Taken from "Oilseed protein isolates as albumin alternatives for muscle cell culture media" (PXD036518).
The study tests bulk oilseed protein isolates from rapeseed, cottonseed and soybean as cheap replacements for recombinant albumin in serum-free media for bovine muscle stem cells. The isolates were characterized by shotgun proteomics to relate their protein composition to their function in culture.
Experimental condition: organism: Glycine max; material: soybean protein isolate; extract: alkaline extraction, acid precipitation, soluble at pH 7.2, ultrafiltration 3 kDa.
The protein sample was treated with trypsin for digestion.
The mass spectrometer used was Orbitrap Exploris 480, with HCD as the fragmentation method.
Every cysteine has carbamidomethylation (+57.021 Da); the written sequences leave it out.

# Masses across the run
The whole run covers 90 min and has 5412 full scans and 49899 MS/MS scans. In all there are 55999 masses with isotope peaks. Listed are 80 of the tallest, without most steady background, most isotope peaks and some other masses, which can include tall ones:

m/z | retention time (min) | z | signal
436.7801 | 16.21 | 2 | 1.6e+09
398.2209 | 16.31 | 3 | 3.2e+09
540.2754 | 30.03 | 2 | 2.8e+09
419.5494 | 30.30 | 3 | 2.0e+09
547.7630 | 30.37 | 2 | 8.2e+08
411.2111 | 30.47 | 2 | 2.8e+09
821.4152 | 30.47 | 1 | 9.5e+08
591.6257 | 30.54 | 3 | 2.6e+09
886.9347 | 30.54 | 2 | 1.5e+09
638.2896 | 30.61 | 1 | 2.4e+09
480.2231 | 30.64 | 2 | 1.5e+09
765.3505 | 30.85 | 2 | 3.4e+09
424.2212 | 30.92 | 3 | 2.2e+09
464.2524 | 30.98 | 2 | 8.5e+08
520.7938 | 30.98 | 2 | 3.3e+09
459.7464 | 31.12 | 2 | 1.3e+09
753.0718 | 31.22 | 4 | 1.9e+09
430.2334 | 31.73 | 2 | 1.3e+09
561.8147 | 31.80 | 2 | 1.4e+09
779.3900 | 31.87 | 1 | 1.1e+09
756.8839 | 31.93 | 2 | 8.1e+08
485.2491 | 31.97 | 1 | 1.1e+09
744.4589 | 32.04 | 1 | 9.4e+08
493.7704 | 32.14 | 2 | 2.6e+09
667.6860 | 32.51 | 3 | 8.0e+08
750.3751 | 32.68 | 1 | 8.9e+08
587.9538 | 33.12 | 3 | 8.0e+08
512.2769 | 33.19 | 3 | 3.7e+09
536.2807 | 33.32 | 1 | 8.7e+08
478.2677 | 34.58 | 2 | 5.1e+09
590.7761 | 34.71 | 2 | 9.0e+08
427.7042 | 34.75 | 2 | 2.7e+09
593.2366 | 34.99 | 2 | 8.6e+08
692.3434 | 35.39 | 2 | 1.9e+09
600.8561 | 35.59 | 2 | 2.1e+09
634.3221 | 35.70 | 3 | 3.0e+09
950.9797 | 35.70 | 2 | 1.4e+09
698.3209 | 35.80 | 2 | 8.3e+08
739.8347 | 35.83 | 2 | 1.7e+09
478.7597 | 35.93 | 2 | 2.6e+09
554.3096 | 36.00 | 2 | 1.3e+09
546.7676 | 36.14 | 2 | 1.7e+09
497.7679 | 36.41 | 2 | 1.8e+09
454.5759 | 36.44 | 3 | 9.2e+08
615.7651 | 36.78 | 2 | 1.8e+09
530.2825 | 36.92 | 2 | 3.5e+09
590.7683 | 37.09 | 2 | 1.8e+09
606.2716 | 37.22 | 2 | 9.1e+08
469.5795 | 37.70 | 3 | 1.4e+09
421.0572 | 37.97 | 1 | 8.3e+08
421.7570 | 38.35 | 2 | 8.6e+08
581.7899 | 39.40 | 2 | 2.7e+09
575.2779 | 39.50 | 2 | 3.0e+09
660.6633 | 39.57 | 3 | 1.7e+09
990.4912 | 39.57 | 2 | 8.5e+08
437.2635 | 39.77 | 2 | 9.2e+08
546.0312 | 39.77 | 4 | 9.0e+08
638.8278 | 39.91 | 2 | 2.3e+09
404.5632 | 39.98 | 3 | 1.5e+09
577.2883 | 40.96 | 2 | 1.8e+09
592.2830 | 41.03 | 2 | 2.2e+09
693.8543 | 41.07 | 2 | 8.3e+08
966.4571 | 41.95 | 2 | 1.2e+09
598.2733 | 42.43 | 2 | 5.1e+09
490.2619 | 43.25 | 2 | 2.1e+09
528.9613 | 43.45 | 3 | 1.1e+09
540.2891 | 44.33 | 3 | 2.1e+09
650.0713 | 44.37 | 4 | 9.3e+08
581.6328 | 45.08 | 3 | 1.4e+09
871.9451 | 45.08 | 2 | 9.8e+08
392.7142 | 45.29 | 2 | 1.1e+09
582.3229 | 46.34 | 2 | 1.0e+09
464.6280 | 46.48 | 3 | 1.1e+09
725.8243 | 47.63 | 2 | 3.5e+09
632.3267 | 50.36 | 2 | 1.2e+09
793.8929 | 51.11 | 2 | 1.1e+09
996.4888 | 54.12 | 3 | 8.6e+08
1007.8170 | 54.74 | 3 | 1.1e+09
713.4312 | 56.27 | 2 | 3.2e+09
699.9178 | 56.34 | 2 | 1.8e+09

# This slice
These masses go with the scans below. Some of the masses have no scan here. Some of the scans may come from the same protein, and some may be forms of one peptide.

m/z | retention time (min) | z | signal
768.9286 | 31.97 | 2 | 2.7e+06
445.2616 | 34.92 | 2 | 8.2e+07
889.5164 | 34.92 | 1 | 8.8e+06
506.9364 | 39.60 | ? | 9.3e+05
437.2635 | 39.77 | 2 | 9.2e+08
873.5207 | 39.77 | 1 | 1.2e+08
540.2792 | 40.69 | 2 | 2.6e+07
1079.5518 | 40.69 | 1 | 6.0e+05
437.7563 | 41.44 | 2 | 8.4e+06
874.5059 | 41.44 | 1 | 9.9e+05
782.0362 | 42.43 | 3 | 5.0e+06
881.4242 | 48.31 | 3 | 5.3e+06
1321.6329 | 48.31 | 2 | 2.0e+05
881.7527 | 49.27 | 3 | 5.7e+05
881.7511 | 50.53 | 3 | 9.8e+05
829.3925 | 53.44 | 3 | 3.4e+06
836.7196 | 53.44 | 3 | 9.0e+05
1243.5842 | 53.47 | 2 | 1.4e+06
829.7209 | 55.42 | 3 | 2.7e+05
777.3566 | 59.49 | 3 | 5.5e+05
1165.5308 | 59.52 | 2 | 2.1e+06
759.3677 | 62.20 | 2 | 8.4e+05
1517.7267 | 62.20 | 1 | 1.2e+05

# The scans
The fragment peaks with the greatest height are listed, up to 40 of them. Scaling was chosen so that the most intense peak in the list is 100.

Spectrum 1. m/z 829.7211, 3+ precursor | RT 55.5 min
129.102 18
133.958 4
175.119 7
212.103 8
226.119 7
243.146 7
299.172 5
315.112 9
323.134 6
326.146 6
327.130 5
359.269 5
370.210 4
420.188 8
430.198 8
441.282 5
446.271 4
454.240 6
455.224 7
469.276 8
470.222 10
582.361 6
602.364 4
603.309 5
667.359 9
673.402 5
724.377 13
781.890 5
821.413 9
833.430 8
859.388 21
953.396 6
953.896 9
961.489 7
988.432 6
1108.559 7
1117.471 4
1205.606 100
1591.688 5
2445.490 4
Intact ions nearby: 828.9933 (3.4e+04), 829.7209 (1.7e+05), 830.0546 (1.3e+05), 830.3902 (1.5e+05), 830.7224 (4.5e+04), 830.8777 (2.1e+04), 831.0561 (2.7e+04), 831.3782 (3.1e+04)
Peptide candidates: {"GALGVAIPGCPETFEEPQEQSN(+0.98)R": "50%", "GALGVAIPGCPETFEEPQ(+0.98)EQSNR": "15%", "GALGVAIPGCPETFEEPQEQ(+0.98)SNR": "15%"}
Ion assignments for the first candidate:
175.119: y1
859.388: y7
430.198: y7^2+
988.432: y8
1117.471: y9
1591.688: y13
953.396: y16^2+
299.172: b4
469.276: b6
582.361: b7
1205.606: b13-18
441.282: a6
226.119: int PQ
315.112: int PGC
953.896: y16^2+ isotope

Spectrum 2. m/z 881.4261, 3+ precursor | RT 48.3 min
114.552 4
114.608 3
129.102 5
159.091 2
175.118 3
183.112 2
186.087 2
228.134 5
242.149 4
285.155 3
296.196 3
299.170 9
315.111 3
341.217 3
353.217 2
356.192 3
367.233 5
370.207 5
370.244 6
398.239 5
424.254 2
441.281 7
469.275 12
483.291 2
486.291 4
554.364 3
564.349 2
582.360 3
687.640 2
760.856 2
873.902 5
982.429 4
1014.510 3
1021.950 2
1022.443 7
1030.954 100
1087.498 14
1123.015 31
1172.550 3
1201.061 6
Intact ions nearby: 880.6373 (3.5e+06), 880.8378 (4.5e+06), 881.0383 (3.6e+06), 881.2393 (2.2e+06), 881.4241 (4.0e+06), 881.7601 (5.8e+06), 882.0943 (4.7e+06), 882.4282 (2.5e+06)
Peptide candidates: {"GALGVAIPGCPETFEEPQEQSNRR": "90%"}
Ion assignments:
175.118: y1
1014.510: y8
760.856: y12^2+
873.902: y14^2+
982.429: y16^2+
1030.954: y17^2+
1087.498: y18^2+
1123.015: y19^2+
1172.550: y20^2+
1201.061: y21^2+
242.149: b3
299.170: b4
398.239: b5
469.275: b6
582.360: b7
1021.950: y17-18^2+
1022.443: y17-17^2+
564.349: b7-18
370.244: a5
441.281: a6
554.364: a7
228.134: int GVA
315.111: int PGC
341.217: int ALGV

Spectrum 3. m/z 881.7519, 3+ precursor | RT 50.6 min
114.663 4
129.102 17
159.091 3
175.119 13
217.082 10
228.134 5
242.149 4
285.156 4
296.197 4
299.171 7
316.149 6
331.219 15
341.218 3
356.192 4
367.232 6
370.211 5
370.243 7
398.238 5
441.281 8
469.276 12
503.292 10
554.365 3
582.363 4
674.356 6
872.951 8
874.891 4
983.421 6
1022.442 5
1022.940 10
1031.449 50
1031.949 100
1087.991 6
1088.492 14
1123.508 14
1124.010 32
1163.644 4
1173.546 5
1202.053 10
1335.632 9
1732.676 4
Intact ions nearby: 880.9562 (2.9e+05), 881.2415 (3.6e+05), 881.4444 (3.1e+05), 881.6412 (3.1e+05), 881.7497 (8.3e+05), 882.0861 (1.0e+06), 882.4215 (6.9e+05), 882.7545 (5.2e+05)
Compared with scan 2, the neutral mass is about 0.98 Da heavier. Shared peaks include scan 2's b3, b4, b5, b6, b7 and y1. Moved by the same mass, divided by the ion's charge: scan 2's y17^2+ to 1031.449, y18^2+ to 1087.991, y19^2+ to 1123.508.
Peptide candidates: {"GALGVAIPGCPETFEEPQEQSN(+0.98)RR": "80%"}
Ion assignments:
175.119: y1
331.219: y2
1031.449: y17^2+
1087.991: y18^2+
1123.508: y19^2+
242.149: b3
299.171: b4
398.238: b5
469.276: b6
582.363: b7
1022.442: y17-18^2+
1022.940: y17-17^2+
370.243: a5
441.281: a6
554.365: a7
228.134: int GVA
341.218: int ALGV
1031.949: y17^2+ isotope
1088.492: y18^2+ isotope
1124.010: y19^2+ isotope

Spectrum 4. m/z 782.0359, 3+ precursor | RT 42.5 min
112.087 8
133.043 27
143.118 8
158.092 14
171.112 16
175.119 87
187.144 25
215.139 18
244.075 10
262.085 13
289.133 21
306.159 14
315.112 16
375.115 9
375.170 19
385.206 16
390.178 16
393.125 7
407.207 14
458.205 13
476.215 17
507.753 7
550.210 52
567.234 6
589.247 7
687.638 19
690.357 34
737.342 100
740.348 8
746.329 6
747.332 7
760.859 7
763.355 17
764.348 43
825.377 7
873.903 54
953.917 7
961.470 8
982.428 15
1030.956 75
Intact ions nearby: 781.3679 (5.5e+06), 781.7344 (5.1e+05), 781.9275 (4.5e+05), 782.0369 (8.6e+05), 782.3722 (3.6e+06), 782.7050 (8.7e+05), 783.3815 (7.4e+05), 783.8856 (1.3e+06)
Compared with scan 2, this peptide measures about 298.17 Da lighter. Shared peaks include that scan's y1, y12^2+, y14^2+, y16^2+ and y17^2+.
Peptide candidates: {"VAIPGCPETFEEPQEQSNRR": "90%"}
Ion assignments:
175.119: y1
507.753: y8^2+
760.859: y12^2+
825.377: y13^2+
873.903: y14^2+
953.917: y15^2+
982.428: y16^2+
1030.956: y17^2+
687.638: y17^3+
171.112: b2
158.092: y1-17
143.118: a2
315.112: int PGC
112.087: immonium R-17
133.043: immonium C(cam)

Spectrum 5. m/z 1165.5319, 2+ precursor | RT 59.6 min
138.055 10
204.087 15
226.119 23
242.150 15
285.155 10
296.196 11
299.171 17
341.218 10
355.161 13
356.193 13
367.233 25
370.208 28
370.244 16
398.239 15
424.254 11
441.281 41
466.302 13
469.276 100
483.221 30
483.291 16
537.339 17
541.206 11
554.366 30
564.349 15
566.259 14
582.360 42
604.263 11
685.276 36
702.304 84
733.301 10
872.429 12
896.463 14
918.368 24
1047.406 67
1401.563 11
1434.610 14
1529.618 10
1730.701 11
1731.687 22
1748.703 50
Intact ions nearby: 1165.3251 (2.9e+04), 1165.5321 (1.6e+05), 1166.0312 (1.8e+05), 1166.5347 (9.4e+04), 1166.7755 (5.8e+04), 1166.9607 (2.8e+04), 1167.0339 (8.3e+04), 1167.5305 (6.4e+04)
Compared with scan 2, this peptide measures about 312.21 Da lighter. Shared peaks include that scan's b3, b4, b5, b6 and b7. Moved by the same mass: scan 2's y8 to 702.304 (y6 here).
Peptide candidates: {"GALGVAIPGCPETFEEPQEQSN": "90%"}
Ion assignments:
702.304: y6
1434.610: y12
1748.703: y15
242.150: b3
299.171: b4
398.239: b5
469.276: b6
582.360: b7
896.463: b10
685.276: y6-17
1730.701: y15-18
1731.687: y15-17
564.349: b7-18
370.244: a5
441.281: a6
554.366: a7
226.119: int PQ
341.218: int ALGV
355.161: int EPQ
483.221: int PQEQ
541.206: int PGCPE
604.263: int PETFE
733.301: int PETFEE

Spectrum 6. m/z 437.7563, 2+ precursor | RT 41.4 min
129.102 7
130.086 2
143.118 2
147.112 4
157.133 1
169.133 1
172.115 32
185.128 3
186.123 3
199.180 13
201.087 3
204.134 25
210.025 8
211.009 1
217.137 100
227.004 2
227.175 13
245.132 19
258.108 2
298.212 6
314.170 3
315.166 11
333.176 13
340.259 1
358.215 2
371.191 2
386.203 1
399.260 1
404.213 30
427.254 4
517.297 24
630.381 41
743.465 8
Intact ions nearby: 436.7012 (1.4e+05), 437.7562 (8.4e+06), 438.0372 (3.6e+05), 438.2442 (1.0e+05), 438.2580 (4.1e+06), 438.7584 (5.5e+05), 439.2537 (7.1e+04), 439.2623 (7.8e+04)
Peptide candidates: {"MIIIAQ(+0.98)GK": "99%"}
Ion assignments:
147.112: y1
204.134: y2
333.176: y3
404.213: y4
517.297: y5
630.381: y6
743.465: y7
245.132: b2
358.215: b3
129.102: y1-18
130.086: y1-17
186.123: y2-18
315.166: y3-18
386.203: y4-18
217.137: a2
157.133: int IA-28
185.128: int IA
199.180: int II-28
201.087: int AQ(+0.98)
227.175: int II
258.108: int AQ(+0.98)G
298.212: int IIA
314.170: int IAQ(+0.98)
340.259: int III
371.191: int IAQ(+0.98)G
427.254: int IIAQ(+0.98)

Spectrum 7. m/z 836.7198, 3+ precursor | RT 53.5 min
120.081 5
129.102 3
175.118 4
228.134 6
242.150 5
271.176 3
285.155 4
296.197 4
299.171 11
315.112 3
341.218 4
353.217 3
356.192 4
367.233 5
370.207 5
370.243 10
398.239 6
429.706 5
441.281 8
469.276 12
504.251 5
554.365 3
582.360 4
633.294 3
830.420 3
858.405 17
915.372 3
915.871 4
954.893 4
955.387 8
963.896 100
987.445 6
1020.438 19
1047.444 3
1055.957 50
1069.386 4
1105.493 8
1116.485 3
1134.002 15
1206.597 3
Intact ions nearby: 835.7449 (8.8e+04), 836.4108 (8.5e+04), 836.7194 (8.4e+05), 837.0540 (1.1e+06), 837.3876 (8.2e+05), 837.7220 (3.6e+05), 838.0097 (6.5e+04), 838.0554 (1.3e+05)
Against scan 2, the neutral mass is about 134.12 Da lighter. Shared peaks include scan 2's b3, b4, b5, b6, b7 and y1. Shifted by that mass, divided by the ion's charge: that scan's y16^2+ to 915.372 (y15^2+ here), y17^2+ to 963.896 (y16^2+ here), y18^2+ to 1020.438 (y17^2+ here), y19^2+ to 1055.957 (y18^2+ here), y20^2+ to 1105.493 (y19^2+ here).
Peptide candidates: {"GALGVAIPGCPETFEEPQEQSNR, carrying a sodium ion in place of a proton (+21.982 Da) at an undetermined site": "90%"}
Ion assignments:
175.118: y1
504.251: y4
633.294: y5
858.405: y7
429.706: y7^2+
987.445: y8
1116.485: y9
915.372: y15^2+
963.896: y16^2+
1020.438: y17^2+
1055.957: y18^2+
1105.493: y19^2+
1134.002: y20^2+
242.150: b3
299.171: b4
398.239: b5
469.276: b6
582.360: b7
954.893: y16-18^2+
955.387: y16-17^2+
1047.444: y18-17^2+
271.176: a4
370.243: a5
441.281: a6
554.365: a7
228.134: int GVA
315.112: int PGC
341.218: int ALGV
120.081: immonium F
915.871: y15^2+ isotope

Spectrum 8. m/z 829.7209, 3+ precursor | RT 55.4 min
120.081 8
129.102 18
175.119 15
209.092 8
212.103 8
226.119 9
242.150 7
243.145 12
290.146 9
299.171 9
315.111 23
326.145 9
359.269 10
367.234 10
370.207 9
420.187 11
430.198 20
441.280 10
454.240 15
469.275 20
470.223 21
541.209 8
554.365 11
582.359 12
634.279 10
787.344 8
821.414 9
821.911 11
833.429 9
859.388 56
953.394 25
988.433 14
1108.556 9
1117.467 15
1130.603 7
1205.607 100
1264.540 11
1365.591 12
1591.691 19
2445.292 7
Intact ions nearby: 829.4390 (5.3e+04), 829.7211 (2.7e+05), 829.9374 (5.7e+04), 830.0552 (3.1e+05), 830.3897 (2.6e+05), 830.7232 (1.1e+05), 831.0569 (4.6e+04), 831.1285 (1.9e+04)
Compared with scan 7, the neutral mass is about 21.00 Da lighter. Shared peaks include scan 7's b3, b4, b6, b7 and y1. Shifted by that mass, divided by the ion's charge: scan 7's y16^2+ to 953.394.
Peptide candidates: {"GALGVAIPGCPETFEEPQEQSN(+0.98)R": "95%"}
Ion assignments:
175.119: y1
290.146: y2
634.279: y5
859.388: y7
430.198: y7^2+
988.433: y8
1117.467: y9
1264.540: y10
1365.591: y11
1591.691: y13
953.394: y16^2+
242.150: b3
299.171: b4
469.275: b6
582.359: b7
787.344: y13-18^2+
1205.607: b13-18
441.280: a6
554.365: a7
226.119: int PQ
315.111: int PGC
541.209: int PGCPE
120.081: immonium F

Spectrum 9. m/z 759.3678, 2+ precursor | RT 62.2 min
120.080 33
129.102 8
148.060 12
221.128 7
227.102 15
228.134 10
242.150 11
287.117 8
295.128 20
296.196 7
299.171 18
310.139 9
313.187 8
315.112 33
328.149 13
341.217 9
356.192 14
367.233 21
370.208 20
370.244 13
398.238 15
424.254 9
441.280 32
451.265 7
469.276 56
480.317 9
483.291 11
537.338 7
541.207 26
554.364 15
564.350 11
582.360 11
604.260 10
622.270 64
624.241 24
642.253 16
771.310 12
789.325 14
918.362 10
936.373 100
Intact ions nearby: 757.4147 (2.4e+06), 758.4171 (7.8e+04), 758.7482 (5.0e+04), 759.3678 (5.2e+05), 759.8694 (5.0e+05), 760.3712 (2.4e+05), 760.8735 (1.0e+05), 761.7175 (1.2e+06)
Relative to scan 5, this peptide measures about 812.33 Da lighter. The peaks in common include scan 5's b3, b4, b5, b6 and b7. Shifted by that mass: scan 5's y12 to 622.270 (y5 here), y15 to 936.373 (y8 here).
Peptide candidates: {"GALGVAIPGCPETFE": "99%"}
Ion assignments:
148.060: y1
295.128: y2
622.270: y5
936.373: y8
242.150: b3
299.171: b4
398.238: b5
469.276: b6
582.360: b7
604.260: y5-18
918.362: y8-18
451.265: b6-18
564.350: b7-18
370.244: a5
441.280: a6
554.364: a7
227.102: int PE
228.134: int GVA
310.139: int PET-18
315.112: int PGC
328.149: int PET
341.217: int ALGV
541.207: int PGCPE
642.253: int PGCPET
120.080: immonium F

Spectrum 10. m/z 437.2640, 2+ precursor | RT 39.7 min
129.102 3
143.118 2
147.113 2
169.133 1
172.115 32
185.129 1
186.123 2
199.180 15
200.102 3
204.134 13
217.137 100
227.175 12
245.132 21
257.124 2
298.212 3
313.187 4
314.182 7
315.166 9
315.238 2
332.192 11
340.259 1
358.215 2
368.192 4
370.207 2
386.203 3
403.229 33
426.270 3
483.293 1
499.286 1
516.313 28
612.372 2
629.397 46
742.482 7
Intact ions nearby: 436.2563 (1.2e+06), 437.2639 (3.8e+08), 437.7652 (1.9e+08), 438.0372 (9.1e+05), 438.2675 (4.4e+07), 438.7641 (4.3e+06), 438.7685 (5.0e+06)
Compared with scan 6, the neutral mass is about 0.98 Da lighter. The peaks in common include that scan's b2, b3, y1 and y2. Shifted by that mass: scan 6's y3 to 332.192, y4 to 403.229, y5 to 516.313, y6 to 629.397, y7 to 742.482.
Peptide candidates: {"MIIIAQGK": "99%"}
Ion assignments:
147.113: y1
204.134: y2
332.192: y3
403.229: y4
516.313: y5
629.397: y6
742.482: y7
245.132: b2
358.215: b3
129.102: y1-18
186.123: y2-18
314.182: y3-18
315.166: y3-17
386.203: y4-17
499.286: y5-17
612.372: y6-17
217.137: a2
185.129: int IA
199.180: int II-28
200.102: int AQ
227.175: int II
257.124: int AQG
298.212: int IIA
313.187: int IAQ
340.259: int III
370.207: int IAQG
426.270: int IIAQ

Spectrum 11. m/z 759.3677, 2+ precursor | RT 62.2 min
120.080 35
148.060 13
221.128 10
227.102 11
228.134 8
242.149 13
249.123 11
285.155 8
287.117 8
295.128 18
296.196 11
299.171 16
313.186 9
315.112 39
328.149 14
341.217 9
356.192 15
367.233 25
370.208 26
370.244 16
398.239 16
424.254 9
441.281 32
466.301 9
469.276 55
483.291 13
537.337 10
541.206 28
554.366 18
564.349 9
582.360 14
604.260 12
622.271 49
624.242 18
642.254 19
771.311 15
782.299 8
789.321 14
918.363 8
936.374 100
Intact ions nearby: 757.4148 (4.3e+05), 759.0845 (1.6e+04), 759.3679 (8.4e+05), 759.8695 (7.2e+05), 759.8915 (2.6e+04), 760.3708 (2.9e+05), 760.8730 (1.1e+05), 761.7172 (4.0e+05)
The same precursor as scan 9 and at about the same time. Recurring here: scan 9's b4, b5, b6, b7, y1, y2, y5 and y8.
Peptide candidates: {"GALGVAIPGCPETFE": "99%"}
Ion assignments:
148.060: y1
295.128: y2
622.271: y5
782.299: y6
936.374: y8
242.149: b3
299.171: b4
398.239: b5
469.276: b6
582.360: b7
604.260: y5-18
918.363: y8-18
564.349: b7-18
370.244: a5
441.281: a6
554.366: a7
221.128: int TF-28
227.102: int PE
228.134: int GVA
249.123: int TF
315.112: int PGC
328.149: int PET
341.217: int ALGV
541.206: int PGCPE
642.254: int PGCPET
120.080: immonium F

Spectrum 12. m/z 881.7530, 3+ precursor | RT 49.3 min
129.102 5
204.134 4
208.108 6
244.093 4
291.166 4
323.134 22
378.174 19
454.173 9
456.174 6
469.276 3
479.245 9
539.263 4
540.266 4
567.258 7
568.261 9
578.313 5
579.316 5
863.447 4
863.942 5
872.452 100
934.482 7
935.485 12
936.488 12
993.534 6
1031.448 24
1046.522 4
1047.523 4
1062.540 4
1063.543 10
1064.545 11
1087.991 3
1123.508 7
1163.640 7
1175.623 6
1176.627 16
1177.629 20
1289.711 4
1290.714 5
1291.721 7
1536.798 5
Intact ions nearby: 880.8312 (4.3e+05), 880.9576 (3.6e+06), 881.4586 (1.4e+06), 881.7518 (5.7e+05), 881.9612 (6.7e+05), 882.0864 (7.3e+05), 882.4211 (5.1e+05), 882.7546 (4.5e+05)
Peptide candidates: {"GALGVAIPGCPETFEEPQEQSN(+0.98)RR": "25%", "GALGVAIPGCPETFEEPQ(+0.98)EQSNRR": "15%", "GALGVAIPGCPETFEEPQEQ(+0.98)SNRR": "15%"}
Ion assignments for the first candidate:
1031.448: y17^2+
1087.991: y18^2+
1123.508: y19^2+
469.276: b6

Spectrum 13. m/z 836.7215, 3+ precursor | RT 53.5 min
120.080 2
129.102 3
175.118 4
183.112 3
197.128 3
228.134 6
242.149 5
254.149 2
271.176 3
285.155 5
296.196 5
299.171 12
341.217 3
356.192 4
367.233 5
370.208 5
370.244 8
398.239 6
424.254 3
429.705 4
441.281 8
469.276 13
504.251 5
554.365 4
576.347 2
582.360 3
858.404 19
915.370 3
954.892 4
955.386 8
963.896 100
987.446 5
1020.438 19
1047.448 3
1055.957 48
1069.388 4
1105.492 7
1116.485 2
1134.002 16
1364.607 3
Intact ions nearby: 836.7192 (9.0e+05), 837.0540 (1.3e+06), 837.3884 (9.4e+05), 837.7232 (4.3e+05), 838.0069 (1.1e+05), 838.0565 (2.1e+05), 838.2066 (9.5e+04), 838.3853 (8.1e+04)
The same precursor as scan 7 and at about the same time. Shared peaks include scan 7's y8, y9, y15^2+, y16^2+, y17^2+, y18^2+, y19^2+ and y20^2+.
Peptide candidates: {"GALGVAIPGCPETFEEPQEQSNR with a sodium ion in place of a proton (+21.982 Da) (unlocalised)": "90%"}
Ion assignments:
175.118: y1
504.251: y4
858.404: y7
429.705: y7^2+
987.446: y8
1116.485: y9
1364.607: y11
915.370: y15^2+
963.896: y16^2+
1020.438: y17^2+
1055.957: y18^2+
1105.492: y19^2+
1134.002: y20^2+
242.149: b3
299.171: b4
398.239: b5
469.276: b6
582.360: b7
954.892: y16-18^2+
955.386: y16-17^2+
1047.448: y18-17^2+
271.176: a4
370.244: a5
441.281: a6
554.365: a7
228.134: int GVA
341.217: int ALGV
120.080: immonium F

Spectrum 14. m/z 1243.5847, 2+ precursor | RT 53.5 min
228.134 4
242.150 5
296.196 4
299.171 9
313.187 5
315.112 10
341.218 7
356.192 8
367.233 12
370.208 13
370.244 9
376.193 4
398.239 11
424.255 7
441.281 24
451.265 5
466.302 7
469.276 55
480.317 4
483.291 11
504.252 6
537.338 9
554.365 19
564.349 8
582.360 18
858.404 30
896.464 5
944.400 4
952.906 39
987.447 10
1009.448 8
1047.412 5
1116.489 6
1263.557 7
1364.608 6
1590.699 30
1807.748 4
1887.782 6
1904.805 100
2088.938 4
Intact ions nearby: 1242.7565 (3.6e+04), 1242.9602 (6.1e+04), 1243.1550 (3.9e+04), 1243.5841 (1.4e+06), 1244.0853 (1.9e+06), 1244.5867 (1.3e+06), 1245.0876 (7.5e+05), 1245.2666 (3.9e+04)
Against scan 8, this peptide measures about 0.99 Da lighter. Recurring here: that scan's b3, b4, b6 and b7. Shifted by that mass: that scan's y7 to 858.404, y8 to 987.447, y9 to 1116.489, y10 to 1263.557, y11 to 1364.608.
Peptide candidates: {"GALGVAIPGCPETFEEPQEQSNR": "99%"}
Ion assignments:
376.193: y3
504.252: y4
858.404: y7
987.447: y8
1116.489: y9
1263.557: y10
1364.608: y11
1590.699: y13
1807.748: y15
1904.805: y16
952.906: y16^2+
1009.448: y17^2+
2088.938: y18
242.150: b3
299.171: b4
398.239: b5
469.276: b6
582.360: b7
896.464: b10
1887.782: y16-17
944.400: y16-17^2+
451.265: b6-18
564.349: b7-18
370.244: a5
441.281: a6
554.365: a7
228.134: int GVA
315.112: int PGC
341.218: int ALGV

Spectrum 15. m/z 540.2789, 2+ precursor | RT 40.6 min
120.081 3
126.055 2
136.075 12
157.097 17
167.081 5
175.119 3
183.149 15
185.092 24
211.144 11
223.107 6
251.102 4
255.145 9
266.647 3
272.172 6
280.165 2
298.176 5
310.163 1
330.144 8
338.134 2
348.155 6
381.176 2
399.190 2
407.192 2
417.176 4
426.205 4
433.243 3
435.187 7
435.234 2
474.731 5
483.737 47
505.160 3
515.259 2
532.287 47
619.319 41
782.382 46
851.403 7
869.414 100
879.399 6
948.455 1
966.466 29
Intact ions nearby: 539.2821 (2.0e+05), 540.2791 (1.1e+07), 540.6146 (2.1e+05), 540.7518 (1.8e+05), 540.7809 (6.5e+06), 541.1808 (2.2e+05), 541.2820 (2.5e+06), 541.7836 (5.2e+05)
Peptide candidates: {"LPSYSPYPR": "99%"}
Ion assignments:
175.119: y1
272.172: y2
435.234: y3
532.287: y4
266.647: y4^2+
619.319: y5
310.163: y5^2+
782.382: y6
869.414: y7
966.466: y8
483.737: y8^2+
211.144: b2
298.176: b3
255.145: y2-17
515.259: y4-17
851.403: y7-18
426.205: y7-18^2+
948.455: y8-18
474.731: y8-18^2+
280.165: b3-18
183.149: a2
157.097: int PS-28
167.081: int PS-18
185.092: int PS
223.107: int SY-28
251.102: int SY
330.144: int PSY-18
338.134: int SYS
348.155: int PSY
435.187: int PSYS
136.075: immonium Y

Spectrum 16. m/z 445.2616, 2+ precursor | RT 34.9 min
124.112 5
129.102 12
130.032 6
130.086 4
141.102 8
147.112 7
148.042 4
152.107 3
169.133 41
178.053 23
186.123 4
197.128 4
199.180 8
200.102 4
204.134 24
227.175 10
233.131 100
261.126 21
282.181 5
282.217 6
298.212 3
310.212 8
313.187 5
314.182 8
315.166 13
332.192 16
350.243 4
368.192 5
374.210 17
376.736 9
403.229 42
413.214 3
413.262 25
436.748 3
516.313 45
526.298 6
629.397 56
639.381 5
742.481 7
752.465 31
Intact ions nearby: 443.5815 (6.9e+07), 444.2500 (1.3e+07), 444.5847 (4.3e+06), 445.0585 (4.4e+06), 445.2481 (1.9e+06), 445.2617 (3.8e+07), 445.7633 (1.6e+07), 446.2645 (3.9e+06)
Against scan 10, this peptide measures about 16.00 Da heavier. The peaks in common include scan 10's y1, y2, y3, y4, y5, y6 and y7. Shifted by that mass: that scan's b2 to 261.126, b3 to 374.210.
Peptide candidates: {"M(+15.99)IIIAQGK": "99%"}
Ion assignments:
147.112: y1
204.134: y2
332.192: y3
403.229: y4
516.313: y5
629.397: y6
742.481: y7
261.126: b2
374.210: b3
129.102: y1-18
130.086: y1-17
186.123: y2-18
314.182: y3-18
315.166: y3-17
197.128: b2-64
310.212: b3-64
233.131: a2
413.262: prec-64^2+
436.748: prec-17^2+
199.180: int II-28
200.102: int AQ
227.175: int II
298.212: int IIA
313.187: int IAQ

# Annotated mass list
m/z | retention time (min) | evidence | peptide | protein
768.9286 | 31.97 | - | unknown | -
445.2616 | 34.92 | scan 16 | M(+15.99)IIIAQGK | GY4
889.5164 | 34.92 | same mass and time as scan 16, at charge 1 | M(+15.99)IIIAQGK | GY4
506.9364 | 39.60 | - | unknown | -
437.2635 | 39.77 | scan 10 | MIIIAQGK | GY4
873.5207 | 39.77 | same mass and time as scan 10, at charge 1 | MIIIAQGK | GY4
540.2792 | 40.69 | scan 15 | LPSYSPYPR | GY4
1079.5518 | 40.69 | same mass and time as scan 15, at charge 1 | LPSYSPYPR | GY4
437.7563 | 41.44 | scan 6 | MIIIAQ(+0.98)GK | GY4
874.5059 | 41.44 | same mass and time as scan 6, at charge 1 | MIIIAQ(+0.98)GK | GY4
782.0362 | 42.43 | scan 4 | VAIPGCPETFEEPQEQSNRR | GY4
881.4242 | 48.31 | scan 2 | GALGVAIPGCPETFEEPQEQSNRR | GY4
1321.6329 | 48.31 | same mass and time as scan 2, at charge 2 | GALGVAIPGCPETFEEPQEQSNRR | GY4
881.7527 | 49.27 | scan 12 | GALGVAIPGCPETFEEPQEQSN(+0.98)RR (only a guess) | GY4, if the peptide is right
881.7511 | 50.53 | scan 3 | GALGVAIPGCPETFEEPQEQSN(+0.98)RR (uncertain) | GY4, if the peptide is right
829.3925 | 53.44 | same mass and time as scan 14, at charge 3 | GALGVAIPGCPETFEEPQEQSNR | GY4
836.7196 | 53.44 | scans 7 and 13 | GALGVAIPGCPETFEEPQEQSNR with a sodium ion in place of a proton (+21.982 Da) (unlocalised) | GY4
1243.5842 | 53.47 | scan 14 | GALGVAIPGCPETFEEPQEQSNR | GY4
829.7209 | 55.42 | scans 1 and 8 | GALGVAIPGCPETFEEPQEQSN(+0.98)R | GY4
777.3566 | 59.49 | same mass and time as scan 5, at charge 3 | GALGVAIPGCPETFEEPQEQSN | GY4
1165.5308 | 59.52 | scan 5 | GALGVAIPGCPETFEEPQEQSN | GY4
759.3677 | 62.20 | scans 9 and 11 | GALGVAIPGCPETFE | GY4
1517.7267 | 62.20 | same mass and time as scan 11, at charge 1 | GALGVAIPGCPETFE | GY4

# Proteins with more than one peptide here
- Scans 1, 2, 4, 5, 6, 7, 8, 9, 10, 11, 13, 14, 15 and 16: 7 peptides of Glycinin G4 (GY4, P02858). These scans cover residues 82-122 of its 563 residues. Scans 3 and 12 may belong here too.